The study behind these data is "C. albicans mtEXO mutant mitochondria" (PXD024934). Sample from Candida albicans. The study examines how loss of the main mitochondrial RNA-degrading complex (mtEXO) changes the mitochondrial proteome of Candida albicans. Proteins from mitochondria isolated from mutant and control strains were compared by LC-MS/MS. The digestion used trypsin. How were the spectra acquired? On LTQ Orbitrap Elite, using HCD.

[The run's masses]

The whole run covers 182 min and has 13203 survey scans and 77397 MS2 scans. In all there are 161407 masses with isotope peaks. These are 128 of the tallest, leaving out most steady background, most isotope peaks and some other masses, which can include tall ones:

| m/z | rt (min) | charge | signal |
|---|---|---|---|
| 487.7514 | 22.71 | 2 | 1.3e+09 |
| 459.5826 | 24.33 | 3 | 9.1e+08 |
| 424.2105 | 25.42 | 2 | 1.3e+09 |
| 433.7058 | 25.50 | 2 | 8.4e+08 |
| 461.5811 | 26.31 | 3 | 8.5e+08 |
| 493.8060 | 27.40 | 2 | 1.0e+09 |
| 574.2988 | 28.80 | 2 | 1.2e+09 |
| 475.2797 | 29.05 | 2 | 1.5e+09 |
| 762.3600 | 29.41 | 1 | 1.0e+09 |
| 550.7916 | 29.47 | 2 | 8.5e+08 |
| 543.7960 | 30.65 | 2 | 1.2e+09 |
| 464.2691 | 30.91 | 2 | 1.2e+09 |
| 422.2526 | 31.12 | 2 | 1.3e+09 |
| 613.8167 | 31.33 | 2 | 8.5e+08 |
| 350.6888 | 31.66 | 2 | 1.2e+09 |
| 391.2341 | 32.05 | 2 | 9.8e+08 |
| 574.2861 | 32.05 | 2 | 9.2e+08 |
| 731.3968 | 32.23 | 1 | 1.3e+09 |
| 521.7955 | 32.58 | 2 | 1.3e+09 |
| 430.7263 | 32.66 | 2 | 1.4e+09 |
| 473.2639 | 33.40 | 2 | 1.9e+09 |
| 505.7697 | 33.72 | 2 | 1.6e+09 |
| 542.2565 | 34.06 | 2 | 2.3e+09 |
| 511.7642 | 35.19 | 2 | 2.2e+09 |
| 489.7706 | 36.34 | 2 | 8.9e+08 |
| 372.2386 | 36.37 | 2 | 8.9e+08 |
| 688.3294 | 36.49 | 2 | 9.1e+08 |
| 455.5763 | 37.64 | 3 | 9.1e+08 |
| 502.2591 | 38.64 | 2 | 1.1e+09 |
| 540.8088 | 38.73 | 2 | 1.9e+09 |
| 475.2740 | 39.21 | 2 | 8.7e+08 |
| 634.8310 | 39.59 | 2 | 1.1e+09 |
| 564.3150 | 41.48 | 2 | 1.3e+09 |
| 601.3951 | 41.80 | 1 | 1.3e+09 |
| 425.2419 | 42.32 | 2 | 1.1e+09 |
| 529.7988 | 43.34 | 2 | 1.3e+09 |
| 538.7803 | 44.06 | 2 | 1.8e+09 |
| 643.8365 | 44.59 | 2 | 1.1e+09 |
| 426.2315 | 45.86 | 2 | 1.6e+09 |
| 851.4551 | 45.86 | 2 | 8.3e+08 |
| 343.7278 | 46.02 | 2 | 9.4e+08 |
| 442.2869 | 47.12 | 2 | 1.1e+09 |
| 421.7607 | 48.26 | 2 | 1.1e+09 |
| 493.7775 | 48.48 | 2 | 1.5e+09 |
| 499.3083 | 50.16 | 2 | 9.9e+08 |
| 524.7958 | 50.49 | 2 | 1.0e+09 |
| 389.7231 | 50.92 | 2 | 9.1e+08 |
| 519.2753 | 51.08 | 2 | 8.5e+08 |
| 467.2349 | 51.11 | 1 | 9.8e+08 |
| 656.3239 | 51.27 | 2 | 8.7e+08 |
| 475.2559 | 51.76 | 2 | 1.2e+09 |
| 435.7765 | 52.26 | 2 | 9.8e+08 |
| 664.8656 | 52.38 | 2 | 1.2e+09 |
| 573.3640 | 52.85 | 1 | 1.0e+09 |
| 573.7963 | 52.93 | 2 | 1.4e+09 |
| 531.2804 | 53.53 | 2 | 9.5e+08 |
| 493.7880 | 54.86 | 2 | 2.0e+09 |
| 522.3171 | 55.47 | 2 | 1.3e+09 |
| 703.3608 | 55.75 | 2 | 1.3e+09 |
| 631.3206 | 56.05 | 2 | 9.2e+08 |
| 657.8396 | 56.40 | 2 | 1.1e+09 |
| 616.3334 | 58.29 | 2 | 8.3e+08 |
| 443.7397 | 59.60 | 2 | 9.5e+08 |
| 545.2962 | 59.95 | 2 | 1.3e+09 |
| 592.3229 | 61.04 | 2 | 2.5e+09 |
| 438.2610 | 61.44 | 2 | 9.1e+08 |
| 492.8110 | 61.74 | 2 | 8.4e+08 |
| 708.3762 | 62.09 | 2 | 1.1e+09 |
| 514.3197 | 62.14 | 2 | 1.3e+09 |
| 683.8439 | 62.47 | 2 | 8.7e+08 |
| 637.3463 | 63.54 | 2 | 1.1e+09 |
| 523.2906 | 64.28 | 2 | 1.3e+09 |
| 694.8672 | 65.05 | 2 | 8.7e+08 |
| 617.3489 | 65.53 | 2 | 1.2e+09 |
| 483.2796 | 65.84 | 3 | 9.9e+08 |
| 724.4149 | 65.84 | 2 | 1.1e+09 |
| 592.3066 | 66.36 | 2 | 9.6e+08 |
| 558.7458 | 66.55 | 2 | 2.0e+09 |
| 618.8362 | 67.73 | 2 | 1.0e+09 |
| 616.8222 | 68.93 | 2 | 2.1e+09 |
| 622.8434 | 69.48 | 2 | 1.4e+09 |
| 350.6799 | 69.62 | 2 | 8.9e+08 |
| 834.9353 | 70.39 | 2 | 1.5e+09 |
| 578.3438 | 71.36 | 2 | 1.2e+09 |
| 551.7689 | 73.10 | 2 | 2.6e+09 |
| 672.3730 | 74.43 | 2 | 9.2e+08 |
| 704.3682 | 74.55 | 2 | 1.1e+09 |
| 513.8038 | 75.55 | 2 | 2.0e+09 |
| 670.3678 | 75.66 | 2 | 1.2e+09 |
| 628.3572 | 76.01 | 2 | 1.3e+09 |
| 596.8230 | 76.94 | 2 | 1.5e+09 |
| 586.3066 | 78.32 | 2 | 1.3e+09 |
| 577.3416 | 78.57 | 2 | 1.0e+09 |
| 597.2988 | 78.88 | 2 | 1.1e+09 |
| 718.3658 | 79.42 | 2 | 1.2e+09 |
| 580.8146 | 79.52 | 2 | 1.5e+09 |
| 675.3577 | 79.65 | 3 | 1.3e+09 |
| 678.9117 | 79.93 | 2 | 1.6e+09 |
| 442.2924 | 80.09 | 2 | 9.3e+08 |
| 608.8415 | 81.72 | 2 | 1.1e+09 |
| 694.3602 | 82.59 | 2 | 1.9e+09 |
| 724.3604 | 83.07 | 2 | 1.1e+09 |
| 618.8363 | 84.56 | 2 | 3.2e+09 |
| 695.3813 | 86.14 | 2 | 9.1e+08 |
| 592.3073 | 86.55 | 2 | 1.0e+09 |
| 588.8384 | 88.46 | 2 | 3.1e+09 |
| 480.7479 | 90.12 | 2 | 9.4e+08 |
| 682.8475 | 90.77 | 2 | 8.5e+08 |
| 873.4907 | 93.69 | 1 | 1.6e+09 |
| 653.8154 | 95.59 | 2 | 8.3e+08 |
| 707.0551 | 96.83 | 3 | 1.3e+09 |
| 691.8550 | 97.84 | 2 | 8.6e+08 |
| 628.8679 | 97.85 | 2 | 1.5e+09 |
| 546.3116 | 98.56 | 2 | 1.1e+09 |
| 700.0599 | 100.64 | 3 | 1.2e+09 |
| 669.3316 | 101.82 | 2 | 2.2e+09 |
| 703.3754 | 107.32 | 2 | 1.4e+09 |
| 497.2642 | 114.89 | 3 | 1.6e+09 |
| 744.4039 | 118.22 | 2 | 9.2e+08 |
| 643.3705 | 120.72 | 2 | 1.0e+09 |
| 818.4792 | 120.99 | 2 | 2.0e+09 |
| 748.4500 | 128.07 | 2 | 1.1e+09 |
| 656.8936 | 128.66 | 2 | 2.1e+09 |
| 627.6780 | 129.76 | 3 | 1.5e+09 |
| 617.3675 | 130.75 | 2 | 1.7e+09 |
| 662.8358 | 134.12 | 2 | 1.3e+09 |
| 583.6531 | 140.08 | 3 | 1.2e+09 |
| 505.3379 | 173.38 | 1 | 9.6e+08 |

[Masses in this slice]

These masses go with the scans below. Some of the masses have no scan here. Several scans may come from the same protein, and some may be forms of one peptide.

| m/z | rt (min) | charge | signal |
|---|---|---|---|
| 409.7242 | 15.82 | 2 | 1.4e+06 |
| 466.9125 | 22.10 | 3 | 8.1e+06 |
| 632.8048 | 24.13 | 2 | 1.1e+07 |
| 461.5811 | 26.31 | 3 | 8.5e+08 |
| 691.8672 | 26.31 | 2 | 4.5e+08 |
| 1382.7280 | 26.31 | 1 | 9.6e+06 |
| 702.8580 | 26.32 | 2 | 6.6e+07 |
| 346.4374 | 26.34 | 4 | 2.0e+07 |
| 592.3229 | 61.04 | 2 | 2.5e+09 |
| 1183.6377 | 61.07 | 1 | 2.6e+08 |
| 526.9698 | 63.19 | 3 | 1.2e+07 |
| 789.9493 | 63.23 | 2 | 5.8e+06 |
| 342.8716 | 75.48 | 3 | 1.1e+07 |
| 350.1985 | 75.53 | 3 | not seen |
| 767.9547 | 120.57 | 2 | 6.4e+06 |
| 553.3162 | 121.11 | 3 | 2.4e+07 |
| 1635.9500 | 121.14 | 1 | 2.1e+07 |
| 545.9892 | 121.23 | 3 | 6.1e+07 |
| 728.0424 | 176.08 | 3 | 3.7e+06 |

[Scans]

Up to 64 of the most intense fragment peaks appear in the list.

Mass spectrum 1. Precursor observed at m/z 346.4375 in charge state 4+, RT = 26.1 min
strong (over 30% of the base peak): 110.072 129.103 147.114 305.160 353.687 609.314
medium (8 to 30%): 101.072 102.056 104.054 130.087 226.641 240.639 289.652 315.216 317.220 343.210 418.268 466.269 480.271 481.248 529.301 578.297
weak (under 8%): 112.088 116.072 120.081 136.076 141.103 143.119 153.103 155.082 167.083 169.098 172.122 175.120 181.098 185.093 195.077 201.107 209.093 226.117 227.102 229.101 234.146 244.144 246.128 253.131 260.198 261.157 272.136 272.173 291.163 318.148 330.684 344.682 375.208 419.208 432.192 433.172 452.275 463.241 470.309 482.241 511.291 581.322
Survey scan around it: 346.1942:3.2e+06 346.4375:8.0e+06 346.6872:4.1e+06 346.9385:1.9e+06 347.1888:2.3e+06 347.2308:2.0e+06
What it could be:
#1 RSVHEPMQTGLK (prob. 0.99)
Source protein: ATP synthase subunit alpha (ATP1, A0A1D8PDC4)
Peak identities: {"y(1)": 147.114, "y(2)": 260.198, "y(3)": 317.220, "y(4)": 418.268, "b(2)": 244.144, "b(3)": 343.210, "b(4)": 480.271, "b(4)²⁺": 240.639, "b(5)": 609.314, "b(5)²⁺": 305.160, "b(6)²⁺": 353.687, "b(7)²⁺": 419.208, "y(1)-H2O": 129.103, "y(1)-NH3": 130.087, "y(5)-NH3": 529.301, "b(4)-NH3": 463.241, "b(6)-H2O²⁺": 344.682, "a(3)": 315.216, "a(4)": 452.275, "a(5)": 581.322, "internal PM-CO": 201.107, "internal EP-H2O": 209.093, "internal EP": 227.102, "internal PM": 229.101, "immonium Q": 101.072, "immonium E": 102.056, "immonium M": 104.054, "immonium H": 110.072, "immonium R-NH3": 112.088}

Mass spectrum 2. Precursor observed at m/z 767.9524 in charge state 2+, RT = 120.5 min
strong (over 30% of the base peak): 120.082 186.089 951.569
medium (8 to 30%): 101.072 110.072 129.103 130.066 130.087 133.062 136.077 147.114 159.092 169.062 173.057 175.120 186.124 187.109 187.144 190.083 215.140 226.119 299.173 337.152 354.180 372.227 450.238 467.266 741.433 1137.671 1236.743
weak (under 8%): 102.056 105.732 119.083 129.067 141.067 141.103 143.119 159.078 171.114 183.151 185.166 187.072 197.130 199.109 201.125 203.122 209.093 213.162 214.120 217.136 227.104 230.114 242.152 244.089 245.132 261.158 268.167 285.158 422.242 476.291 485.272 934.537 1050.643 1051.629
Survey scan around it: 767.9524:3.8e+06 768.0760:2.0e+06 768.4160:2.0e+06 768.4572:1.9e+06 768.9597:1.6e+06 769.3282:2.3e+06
What it could be:
#1 GQIVSVPIGPELLGR (prob. 0.99)
Source protein: ATP synthase subunit alpha (ATP1, A0A1D8PDC4)
Peak identities: {"y(1)": 175.120, "y(7)": 741.433, "y(9)": 951.569, "y(9)²⁺": 476.291, "y(10)": 1050.643, "y(11)": 1137.671, "y(12)": 1236.743, "b(2)": 186.089, "b(3)": 299.173, "b(5)": 485.272, "y(9)-NH3": 934.537, "b(2)-NH3": 169.062, "b(5)-H2O": 467.266, "internal PIG": 268.167, "immonium Q": 101.072, "immonium E": 102.056}

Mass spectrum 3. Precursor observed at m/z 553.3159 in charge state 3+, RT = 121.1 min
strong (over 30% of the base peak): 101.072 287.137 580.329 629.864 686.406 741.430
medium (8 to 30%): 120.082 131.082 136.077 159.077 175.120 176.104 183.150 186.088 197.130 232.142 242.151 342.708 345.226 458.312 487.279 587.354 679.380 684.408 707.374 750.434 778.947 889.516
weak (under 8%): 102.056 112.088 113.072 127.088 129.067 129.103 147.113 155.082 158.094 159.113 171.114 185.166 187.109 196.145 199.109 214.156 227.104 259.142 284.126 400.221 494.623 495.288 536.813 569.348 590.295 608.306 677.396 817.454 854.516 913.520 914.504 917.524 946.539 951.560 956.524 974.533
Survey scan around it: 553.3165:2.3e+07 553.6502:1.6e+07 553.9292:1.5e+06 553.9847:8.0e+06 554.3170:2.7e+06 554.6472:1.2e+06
What it could be: no peptide assigned

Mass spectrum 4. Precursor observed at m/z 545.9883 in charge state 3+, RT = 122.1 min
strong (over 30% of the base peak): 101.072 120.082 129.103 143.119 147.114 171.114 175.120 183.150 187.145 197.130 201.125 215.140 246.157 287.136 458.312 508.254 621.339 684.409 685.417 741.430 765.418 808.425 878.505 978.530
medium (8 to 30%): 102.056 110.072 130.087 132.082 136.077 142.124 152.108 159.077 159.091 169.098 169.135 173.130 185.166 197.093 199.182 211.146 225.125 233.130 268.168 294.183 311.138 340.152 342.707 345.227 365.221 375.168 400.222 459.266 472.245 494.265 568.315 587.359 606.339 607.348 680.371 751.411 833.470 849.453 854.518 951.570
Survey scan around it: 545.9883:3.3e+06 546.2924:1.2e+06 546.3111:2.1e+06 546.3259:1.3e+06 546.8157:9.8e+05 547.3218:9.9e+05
Relative to scan 2, this peptide measures about 101.05 Da heavier. Recurring here: that scan's y(1), y(7) and y(9). Shifted by that mass: scan 2's b(2) to 287.136 (b(3) here), b(3) to 400.222 (b(4) here).
What it could be:
#1 TGQIVSVPIGPELLGR (prob. 0.99)
Source protein: ATP synthase subunit alpha (ATP1, A0A1D8PDC4)
Peak identities: {"y(1)": 175.120, "y(3)": 345.227, "y(4)": 458.312, "y(5)": 587.359, "y(5)²⁺": 294.183, "y(6)": 684.409, "y(6)²⁺": 342.707, "y(7)": 741.430, "y(8)": 854.518, "y(9)": 951.570, "b(2)": 159.077, "b(3)": 287.136, "b(4)": 400.222, "b(6)-H2O": 568.315, "b(8)-NH3": 765.418, "b(9)-NH3": 878.505, "internal PIG": 268.168, "internal PIGP": 365.221, "internal PIGPE": 494.265, "internal PIGPEL": 607.348, "immonium Q": 101.072, "immonium E": 102.056}

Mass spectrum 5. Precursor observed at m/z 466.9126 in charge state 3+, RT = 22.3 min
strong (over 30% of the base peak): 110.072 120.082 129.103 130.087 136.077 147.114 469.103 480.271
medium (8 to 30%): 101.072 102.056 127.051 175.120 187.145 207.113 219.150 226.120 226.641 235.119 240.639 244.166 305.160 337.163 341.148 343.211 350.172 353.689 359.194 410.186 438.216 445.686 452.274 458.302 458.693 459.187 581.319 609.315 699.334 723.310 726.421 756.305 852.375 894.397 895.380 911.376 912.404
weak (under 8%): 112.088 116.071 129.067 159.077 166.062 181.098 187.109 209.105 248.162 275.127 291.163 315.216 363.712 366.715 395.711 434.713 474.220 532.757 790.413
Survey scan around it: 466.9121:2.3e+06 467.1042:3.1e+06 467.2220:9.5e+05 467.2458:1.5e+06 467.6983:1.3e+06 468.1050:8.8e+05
Against scan 1, the neutral mass is about 16.00 Da heavier. The peaks in common include scan 1's b(3), b(4), b(4)²⁺, b(5), b(5)²⁺, b(6)²⁺ and y(1).
What it could be:
#1 RSVHEPM[Oxidation]QTGLK (prob. 0.90)
Source protein: ATP synthase subunit alpha (ATP1, A0A1D8PDC4)
Peak identities: {"y(1)": 147.114, "y(7)": 790.413, "y(7)²⁺": 395.711, "b(3)": 343.211, "b(4)": 480.271, "b(4)²⁺": 240.639, "b(5)": 609.315, "b(5)²⁺": 305.160, "b(6)²⁺": 353.689, "y(1)-H2O": 129.103, "y(1)-NH3": 130.087, "y(7)-CH4SO": 726.421, "y(7)-CH4SO²⁺": 363.712, "b(9)-H2O²⁺": 532.757, "a(3)": 315.216, "a(4)": 452.274, "a(5)": 581.319, "immonium Q": 101.072, "immonium E": 102.056, "immonium H": 110.072, "immonium R-NH3": 112.088}

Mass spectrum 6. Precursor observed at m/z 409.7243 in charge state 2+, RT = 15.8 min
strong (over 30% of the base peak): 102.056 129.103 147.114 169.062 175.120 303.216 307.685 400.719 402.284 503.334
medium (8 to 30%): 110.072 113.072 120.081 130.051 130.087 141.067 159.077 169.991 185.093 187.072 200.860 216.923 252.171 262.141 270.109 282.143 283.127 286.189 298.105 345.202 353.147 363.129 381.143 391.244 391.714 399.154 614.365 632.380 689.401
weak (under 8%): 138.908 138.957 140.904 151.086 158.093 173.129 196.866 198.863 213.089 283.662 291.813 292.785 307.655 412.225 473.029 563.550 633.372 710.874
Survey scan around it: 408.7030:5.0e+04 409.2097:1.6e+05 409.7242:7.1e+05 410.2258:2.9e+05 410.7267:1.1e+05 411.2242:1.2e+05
What it could be:
#1 EGETVKR (prob. 0.99)
Source protein: ATP synthase subunit alpha (ATP1, A0A1D8PDC4)
Peak identities: {"y(1)": 175.120, "y(2)": 303.216, "y(3)": 402.284, "y(4)": 503.334, "y(4)²⁺": 252.171, "y(5)": 632.380, "y(6)": 689.401, "y(6)²⁺": 345.202, "b(2)": 187.072, "y(1)-NH3": 158.093, "y(2)-NH3": 286.189, "y(5)-H2O": 614.365, "y(5)-H2O²⁺": 307.685, "b(2)-H2O": 169.062, "b(3)-H2O": 298.105, "b(4)-H2O": 399.154, "a(1)": 102.056, "a(2)": 159.077, "parent-H2O²⁺": 400.719}

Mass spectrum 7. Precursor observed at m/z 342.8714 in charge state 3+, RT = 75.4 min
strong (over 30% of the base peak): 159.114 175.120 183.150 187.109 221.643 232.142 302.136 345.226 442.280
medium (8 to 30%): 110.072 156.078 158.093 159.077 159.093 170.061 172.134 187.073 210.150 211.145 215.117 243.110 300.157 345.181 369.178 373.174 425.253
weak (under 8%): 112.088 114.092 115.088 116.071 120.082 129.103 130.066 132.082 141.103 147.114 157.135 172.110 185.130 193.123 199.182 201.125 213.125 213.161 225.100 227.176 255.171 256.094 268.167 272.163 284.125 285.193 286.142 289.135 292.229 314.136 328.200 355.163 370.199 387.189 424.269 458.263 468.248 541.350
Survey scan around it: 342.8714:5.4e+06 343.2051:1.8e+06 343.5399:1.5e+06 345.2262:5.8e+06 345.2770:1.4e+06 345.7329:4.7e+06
What it could be:
#1 SVDALVPIGR (prob. 0.99)
Source protein: ATP synthase subunit alpha (ATP1, A0A1D8PDC4)
Peak identities: {"y(1)": 175.120, "y(2)": 232.142, "y(3)": 345.226, "y(4)": 442.280, "y(4)²⁺": 221.643, "y(5)": 541.350, "b(2)": 187.109, "b(3)": 302.136, "b(4)": 373.174, "y(1)-NH3": 158.093, "y(2)-NH3": 215.117, "y(3)-NH3": 328.200, "y(4)-H2O": 424.269, "y(4)-NH3": 425.253, "b(3)-H2O": 284.125, "b(4)-H2O": 355.163, "b(5)-H2O": 468.248, "a(2)": 159.114, "a(4)": 345.181, "internal AL-CO": 157.135, "internal DA-CO": 159.077, "internal PI-CO": 183.150, "internal AL": 185.130, "internal DA": 187.073, "internal PI": 211.145, "internal LV": 213.161, "internal PIG": 268.167, "internal VDA": 286.142, "internal DAL": 300.157, "immonium R-NH3": 112.088}

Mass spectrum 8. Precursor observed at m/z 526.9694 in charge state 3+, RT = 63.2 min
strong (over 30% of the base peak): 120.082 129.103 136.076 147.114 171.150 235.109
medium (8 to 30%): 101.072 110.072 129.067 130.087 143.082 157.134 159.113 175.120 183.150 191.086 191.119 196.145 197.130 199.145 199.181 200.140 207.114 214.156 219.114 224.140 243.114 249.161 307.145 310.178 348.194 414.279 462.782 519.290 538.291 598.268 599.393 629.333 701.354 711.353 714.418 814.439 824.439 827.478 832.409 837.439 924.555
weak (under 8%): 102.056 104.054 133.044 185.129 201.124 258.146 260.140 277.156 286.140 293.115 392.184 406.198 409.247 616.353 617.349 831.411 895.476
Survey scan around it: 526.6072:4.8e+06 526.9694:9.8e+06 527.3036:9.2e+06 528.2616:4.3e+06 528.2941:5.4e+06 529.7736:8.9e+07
What it could be:
#1 VVDGLGNPIDGKGPIK (prob. 0.90)
Source protein: ATP synthase subunit alpha (ATP1, A0A1D8PDC4)
Peak identities: {"y(1)": 147.114, "y(6)": 599.393, "y(7)": 714.418, "y(9)": 924.555, "y(9)²⁺": 462.782, "b(2)": 199.145, "y(1)-H2O": 129.103, "y(1)-NH3": 130.087, "a(2)": 171.150}

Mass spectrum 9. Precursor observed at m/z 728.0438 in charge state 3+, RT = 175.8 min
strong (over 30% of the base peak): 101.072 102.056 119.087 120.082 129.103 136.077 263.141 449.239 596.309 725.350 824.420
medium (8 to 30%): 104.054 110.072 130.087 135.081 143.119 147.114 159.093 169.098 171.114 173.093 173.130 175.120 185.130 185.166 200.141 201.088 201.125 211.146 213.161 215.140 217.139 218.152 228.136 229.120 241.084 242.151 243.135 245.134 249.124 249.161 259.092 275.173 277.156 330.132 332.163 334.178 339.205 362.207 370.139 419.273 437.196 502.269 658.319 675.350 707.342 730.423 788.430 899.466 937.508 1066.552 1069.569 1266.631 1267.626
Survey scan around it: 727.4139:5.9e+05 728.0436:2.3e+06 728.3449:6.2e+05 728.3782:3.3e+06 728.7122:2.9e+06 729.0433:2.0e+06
What it could be:
#1 IYGLNNIQAEELVEFSSGAK (prob. 0.99)
Source protein: ATP synthase subunit alpha (ATP1, A0A1D8PDC4)
Peak identities: {"y(1)": 147.114, "y(2)": 218.152, "y(3)": 275.173, "y(4)": 362.207, "y(5)": 449.239, "y(6)": 596.309, "y(7)": 725.350, "y(8)": 824.420, "y(9)": 937.508, "y(10)": 1066.552, "y(12)": 1266.631, "b(2)": 277.156, "b(3)": 334.178, "b(6)": 675.350, "b(7)": 788.430, "y(1)-H2O": 129.103, "y(1)-NH3": 130.087, "y(2)-H2O": 200.141, "y(2)-NH3": 201.125, "y(4)-NH3²⁺": 173.093, "y(7)-H2O": 707.342, "b(6)-NH3": 658.319, "b(8)-NH3": 899.466, "a(2)": 249.161, "internal GL-CO": 143.119, "internal GL": 171.114, "internal LV-CO": 185.166, "internal AE": 201.088, "internal LV": 213.161, "internal EL-CO": 215.140, "internal LN": 228.136, "internal VE": 229.120, "internal EE-H2O": 241.084, "internal IQ": 242.151, "internal EL": 243.135, "internal EE": 259.092, "internal AEE": 330.132, "immonium Q": 101.072, "immonium E": 102.056, "immonium F": 120.082, "immonium Y": 136.077, "y(12) iso1": 1267.626}

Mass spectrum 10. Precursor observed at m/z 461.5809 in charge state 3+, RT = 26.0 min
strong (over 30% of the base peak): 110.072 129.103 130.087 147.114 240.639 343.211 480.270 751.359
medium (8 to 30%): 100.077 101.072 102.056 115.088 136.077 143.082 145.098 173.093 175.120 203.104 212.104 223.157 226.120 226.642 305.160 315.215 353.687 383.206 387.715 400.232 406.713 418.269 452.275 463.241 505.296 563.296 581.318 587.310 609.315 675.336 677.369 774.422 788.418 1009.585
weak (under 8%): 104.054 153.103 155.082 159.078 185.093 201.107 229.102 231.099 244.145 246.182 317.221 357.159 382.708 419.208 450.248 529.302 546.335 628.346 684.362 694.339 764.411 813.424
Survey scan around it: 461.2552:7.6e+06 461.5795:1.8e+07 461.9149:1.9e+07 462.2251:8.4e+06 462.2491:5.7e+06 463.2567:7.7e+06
The same neutral mass as scan 1, at another charge and at about the same time. The peaks in common include scan 1's b(4)²⁺, b(5), b(5)²⁺, b(6)²⁺, b(7)²⁺, y(1), y(3) and y(4).
What it could be:
#1 RSVHEPMQTGLK (prob. 0.99)
Source protein: ATP synthase subunit alpha (ATP1, A0A1D8PDC4)
Peak identities: {"y(1)": 147.114, "y(3)": 317.221, "y(4)": 418.269, "y(6)": 677.369, "y(7)": 774.422, "y(7)²⁺": 387.715, "b(2)": 244.145, "b(3)": 343.211, "b(4)": 480.270, "b(4)²⁺": 240.639, "b(5)": 609.315, "b(5)²⁺": 305.160, "b(6)²⁺": 353.687, "b(7)²⁺": 419.208, "y(1)-H2O": 129.103, "y(1)-NH3": 130.087, "y(5)-NH3": 529.302, "b(4)-NH3": 463.241, "a(3)": 315.215, "a(4)": 452.275, "a(5)": 581.318, "internal TG": 159.078, "internal PM-CO": 201.107, "internal PM": 229.102, "internal PMQ": 357.159, "immonium Q": 101.072, "immonium E": 102.056, "immonium M": 104.054, "immonium H": 110.072}

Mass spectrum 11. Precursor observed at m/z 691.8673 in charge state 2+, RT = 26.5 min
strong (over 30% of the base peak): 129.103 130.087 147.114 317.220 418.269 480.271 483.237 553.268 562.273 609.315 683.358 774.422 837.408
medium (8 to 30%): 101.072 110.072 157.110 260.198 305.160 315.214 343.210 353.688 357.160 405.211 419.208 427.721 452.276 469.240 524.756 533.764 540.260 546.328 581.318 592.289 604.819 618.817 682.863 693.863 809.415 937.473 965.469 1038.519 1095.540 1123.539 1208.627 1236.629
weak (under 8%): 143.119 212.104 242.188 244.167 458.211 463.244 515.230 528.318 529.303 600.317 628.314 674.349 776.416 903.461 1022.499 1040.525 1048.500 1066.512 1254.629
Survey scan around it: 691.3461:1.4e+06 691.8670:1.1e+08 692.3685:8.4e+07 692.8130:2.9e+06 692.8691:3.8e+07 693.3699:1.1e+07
Same neutral mass as scan 10, at another charge and at about the same time. Recurring here: scan 10's b(4), b(5), b(6)²⁺, b(7)²⁺, y(1), y(3), y(4) and y(7).
What it could be:
#1 RSVHEPMQTGLK (prob. 0.99)
Source protein: ATP synthase subunit alpha (ATP1, A0A1D8PDC4)
Peak identities: {"y(1)": 147.114, "y(2)": 260.198, "y(3)": 317.220, "y(4)": 418.269, "y(5)": 546.328, "y(7)": 774.422, "y(8)": 903.461, "y(9)": 1040.525, "b(3)": 343.210, "b(4)": 480.271, "b(5)": 609.315, "b(6)²⁺": 353.688, "b(7)": 837.408, "b(7)²⁺": 419.208, "b(8)": 965.469, "b(8)²⁺": 483.237, "b(9)": 1066.512, "b(9)²⁺": 533.764, "b(10)": 1123.539, "b(10)²⁺": 562.273, "b(11)": 1236.629, "b(11)²⁺": 618.817, "y(1)-H2O": 129.103, "y(1)-NH3": 130.087, "y(2)-H2O": 242.188, "y(5)-H2O": 528.318, "y(5)-NH3": 529.303, "y(11)-H2O": 1208.627, "b(4)-NH3": 463.244, "b(5)-NH3": 592.289, "b(9)-H2O": 1048.500, "b(9)-H2O²⁺": 524.756, "b(10)-H2O²⁺": 553.268, "a(3)": 315.214, "a(4)": 452.276, "a(5)": 581.318, "a(7)": 809.415, "a(8)": 937.473, "a(9)": 1038.519, "a(10)": 1095.540, "parent-H2O²⁺": 682.863, "parent-NH3²⁺": 683.358, "internal PMQ": 357.160, "internal PMQT": 458.211, "internal PMQTG": 515.230, "internal PMQTGL": 628.314, "immonium Q": 101.072, "immonium H": 110.072}

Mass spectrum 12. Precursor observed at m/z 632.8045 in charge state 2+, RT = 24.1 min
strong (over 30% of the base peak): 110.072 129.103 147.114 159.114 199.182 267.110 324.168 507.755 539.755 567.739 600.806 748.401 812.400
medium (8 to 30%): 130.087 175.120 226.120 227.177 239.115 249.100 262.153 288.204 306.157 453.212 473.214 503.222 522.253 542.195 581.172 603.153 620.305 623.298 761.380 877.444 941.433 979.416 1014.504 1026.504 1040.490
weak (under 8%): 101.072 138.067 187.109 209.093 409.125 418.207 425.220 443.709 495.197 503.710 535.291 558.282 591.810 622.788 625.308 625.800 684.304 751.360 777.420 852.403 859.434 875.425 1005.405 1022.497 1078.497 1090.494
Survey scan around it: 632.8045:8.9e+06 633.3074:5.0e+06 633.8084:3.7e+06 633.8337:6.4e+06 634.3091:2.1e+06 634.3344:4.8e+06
What it could be: unknown

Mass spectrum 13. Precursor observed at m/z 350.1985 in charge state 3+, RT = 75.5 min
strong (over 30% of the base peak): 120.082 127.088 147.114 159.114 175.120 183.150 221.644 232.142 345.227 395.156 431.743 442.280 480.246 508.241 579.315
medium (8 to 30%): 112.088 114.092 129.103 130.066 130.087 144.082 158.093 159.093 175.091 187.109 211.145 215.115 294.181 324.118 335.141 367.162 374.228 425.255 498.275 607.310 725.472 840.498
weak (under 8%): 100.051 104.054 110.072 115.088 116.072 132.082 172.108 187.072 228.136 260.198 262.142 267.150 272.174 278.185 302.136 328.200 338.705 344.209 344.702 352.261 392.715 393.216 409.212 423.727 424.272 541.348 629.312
Relative to scan 7, this peptide measures about 21.98 Da heavier. Recurring here: that scan's b(2), y(1), y(2), y(3), y(4), y(4)²⁺ and y(5). Shifted by that mass: scan 7's b(3) to 324.118, b(4) to 395.156.
What it could be:
#1 SVDALVPIGR, carrying a sodium ion in place of a proton (+21.982 Da) at an undetermined site (prob. 0.90)
Source protein: ATP synthase subunit alpha (ATP1, A0A1D8PDC4)
Peak identities: {"y(1)": 175.120, "y(2)": 232.142, "y(3)": 345.227, "y(4)": 442.280, "y(4)²⁺": 221.644, "y(5)": 541.348, "y(7)": 725.472, "y(8)²⁺": 431.743, "b(2)": 187.109, "b(3)": 324.118, "b(4)": 395.156, "b(5)": 508.241, "b(6)": 607.310, "y(1)-NH3": 158.093, "y(2)-NH3": 215.115, "y(3)-NH3": 328.200, "y(4)-H2O": 424.272, "y(4)-NH3": 425.255, "a(2)": 159.114, "a(4)": 367.162, "a(5)": 480.246, "a(6)": 579.315, "internal PI-CO": 183.150, "internal PI": 211.145, "immonium R-NH3": 112.088}

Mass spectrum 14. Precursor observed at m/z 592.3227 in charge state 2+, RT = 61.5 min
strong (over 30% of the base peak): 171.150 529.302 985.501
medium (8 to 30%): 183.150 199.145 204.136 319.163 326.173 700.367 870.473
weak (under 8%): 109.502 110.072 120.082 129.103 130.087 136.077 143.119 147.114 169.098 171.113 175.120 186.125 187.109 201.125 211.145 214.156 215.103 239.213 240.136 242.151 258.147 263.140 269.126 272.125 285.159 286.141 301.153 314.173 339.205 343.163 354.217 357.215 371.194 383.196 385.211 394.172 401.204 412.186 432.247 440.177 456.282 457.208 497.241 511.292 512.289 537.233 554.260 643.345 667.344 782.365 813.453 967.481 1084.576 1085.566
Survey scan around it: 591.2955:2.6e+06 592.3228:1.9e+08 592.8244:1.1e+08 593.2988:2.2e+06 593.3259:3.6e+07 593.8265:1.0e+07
Compared with scan 8, the neutral mass is about 395.26 Da lighter. Shared peaks include scan 8's b(2) and y(1). Moved by the same mass: that scan's y(6) to 204.136 (y(2) here), y(7) to 319.163 (y(3) here), y(9) to 529.302 (y(5) here).
What it could be:
#1 VVDGLGNPIDGK (prob. 0.99)
Source protein: ATP synthase subunit alpha (ATP1, A0A1D8PDC4)
Peak identities: {"y(1)": 147.114, "y(2)": 204.136, "y(3)": 319.163, "y(4)": 432.247, "y(5)": 529.302, "y(6)": 643.345, "y(7)": 700.367, "y(8)": 813.453, "y(9)": 870.473, "y(10)": 985.501, "y(11)": 1084.576, "b(2)": 199.145, "b(3)": 314.173, "b(4)": 371.194, "y(1)-H2O": 129.103, "y(1)-NH3": 130.087, "y(2)-H2O": 186.125, "y(2)-NH3": 187.109, "y(3)-H2O": 301.153, "y(5)-H2O": 511.292, "a(2)": 171.150, "internal GL-CO": 143.119, "internal GL": 171.113, "internal PI-CO": 183.150, "internal PI": 211.145, "internal VD": 215.103, "internal GNP": 269.126, "internal VDG": 272.125, "internal LGN": 285.159, "internal DGL": 286.141, "internal PID": 326.173, "internal DGLG": 343.163, "internal PIDG": 383.196, "internal VDGL": 385.211}

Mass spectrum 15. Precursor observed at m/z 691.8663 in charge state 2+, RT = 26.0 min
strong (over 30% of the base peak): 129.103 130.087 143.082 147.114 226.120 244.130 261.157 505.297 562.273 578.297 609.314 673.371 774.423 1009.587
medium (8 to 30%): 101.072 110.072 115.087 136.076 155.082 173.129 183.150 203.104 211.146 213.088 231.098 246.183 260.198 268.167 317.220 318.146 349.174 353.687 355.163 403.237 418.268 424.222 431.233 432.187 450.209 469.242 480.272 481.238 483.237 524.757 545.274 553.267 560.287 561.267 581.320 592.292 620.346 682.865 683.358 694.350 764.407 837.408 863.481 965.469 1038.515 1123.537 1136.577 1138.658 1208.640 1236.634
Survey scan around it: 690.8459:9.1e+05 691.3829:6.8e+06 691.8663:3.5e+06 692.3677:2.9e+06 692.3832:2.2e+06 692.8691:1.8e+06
The same precursor as scan 11. Recurring here: scan 11's b(8)²⁺, b(10), b(10)²⁺, y(1), y(2), y(3), y(4) and y(7).
What it could be:
#1 RSVHEPMQTGLK (prob. 0.99)
Source protein: ATP synthase subunit alpha (ATP1, A0A1D8PDC4)
Peak identities: {"y(1)": 147.114, "y(2)": 260.198, "y(3)": 317.220, "y(4)": 418.268, "y(7)": 774.423, "b(4)": 480.272, "b(5)": 609.314, "b(6)²⁺": 353.687, "b(7)": 837.408, "b(8)": 965.469, "b(8)²⁺": 483.237, "b(10)": 1123.537, "b(10)²⁺": 562.273, "y(1)-H2O": 129.103, "y(1)-NH3": 130.087, "b(5)-NH3": 592.292, "b(9)-H2O²⁺": 524.757, "b(10)-H2O²⁺": 553.267, "a(5)": 581.320, "parent-H2O²⁺": 682.865, "parent-NH3²⁺": 683.358, "immonium Q": 101.072, "immonium H": 110.072}

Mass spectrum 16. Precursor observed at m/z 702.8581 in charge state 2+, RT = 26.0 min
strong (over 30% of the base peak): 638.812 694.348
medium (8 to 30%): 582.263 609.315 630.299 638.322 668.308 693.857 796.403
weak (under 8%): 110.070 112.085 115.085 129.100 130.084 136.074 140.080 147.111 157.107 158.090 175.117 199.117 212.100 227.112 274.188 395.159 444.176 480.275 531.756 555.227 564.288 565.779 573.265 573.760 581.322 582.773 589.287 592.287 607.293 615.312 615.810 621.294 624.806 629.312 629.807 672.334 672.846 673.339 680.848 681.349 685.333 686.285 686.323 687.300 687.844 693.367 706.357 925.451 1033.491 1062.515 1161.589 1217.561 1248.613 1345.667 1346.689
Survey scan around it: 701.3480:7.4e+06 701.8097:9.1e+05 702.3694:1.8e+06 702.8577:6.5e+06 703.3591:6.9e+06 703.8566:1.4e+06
What it could be: not identified

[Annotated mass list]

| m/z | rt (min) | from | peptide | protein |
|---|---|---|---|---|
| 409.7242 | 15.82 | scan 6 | EGETVKR | ATP1 |
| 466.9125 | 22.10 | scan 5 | RSVHEPM[Oxidation]QTGLK | ATP1 |
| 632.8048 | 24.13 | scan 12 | unknown | - |
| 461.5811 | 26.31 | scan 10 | RSVHEPMQTGLK | ATP1 |
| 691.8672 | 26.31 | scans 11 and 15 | RSVHEPMQTGLK | ATP1 |
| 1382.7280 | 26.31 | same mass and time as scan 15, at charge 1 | RSVHEPMQTGLK | ATP1 |
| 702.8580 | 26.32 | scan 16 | unknown | - |
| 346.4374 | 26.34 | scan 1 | RSVHEPMQTGLK | ATP1 |
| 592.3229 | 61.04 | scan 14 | VVDGLGNPIDGK | ATP1 |
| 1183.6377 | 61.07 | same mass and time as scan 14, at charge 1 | VVDGLGNPIDGK | ATP1 |
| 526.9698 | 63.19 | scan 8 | VVDGLGNPIDGKGPIK | ATP1 |
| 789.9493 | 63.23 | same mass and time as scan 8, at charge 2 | VVDGLGNPIDGKGPIK | ATP1 |
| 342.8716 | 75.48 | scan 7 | SVDALVPIGR | ATP1 |
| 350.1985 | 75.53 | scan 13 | SVDALVPIGR with a sodium ion in place of a proton (+21.982 Da) (unlocalised) | ATP1 |
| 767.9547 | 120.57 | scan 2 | GQIVSVPIGPELLGR | ATP1 |
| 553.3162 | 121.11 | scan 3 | unknown | - |
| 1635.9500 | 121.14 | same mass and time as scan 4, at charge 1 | TGQIVSVPIGPELLGR | ATP1 |
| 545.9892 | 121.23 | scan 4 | TGQIVSVPIGPELLGR | ATP1 |
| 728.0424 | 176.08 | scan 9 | IYGLNNIQAEELVEFSSGAK | ATP1 |

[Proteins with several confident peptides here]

- Scans 1, 2, 4, 5, 6, 7, 8, 9, 10, 11, 13, 14 and 15: 8 peptides of ATP synthase subunit alpha (ATP1, A0A1D8PDC4). These scans cover residues 79-98, 122-160 and 178-199 of its 546 residues.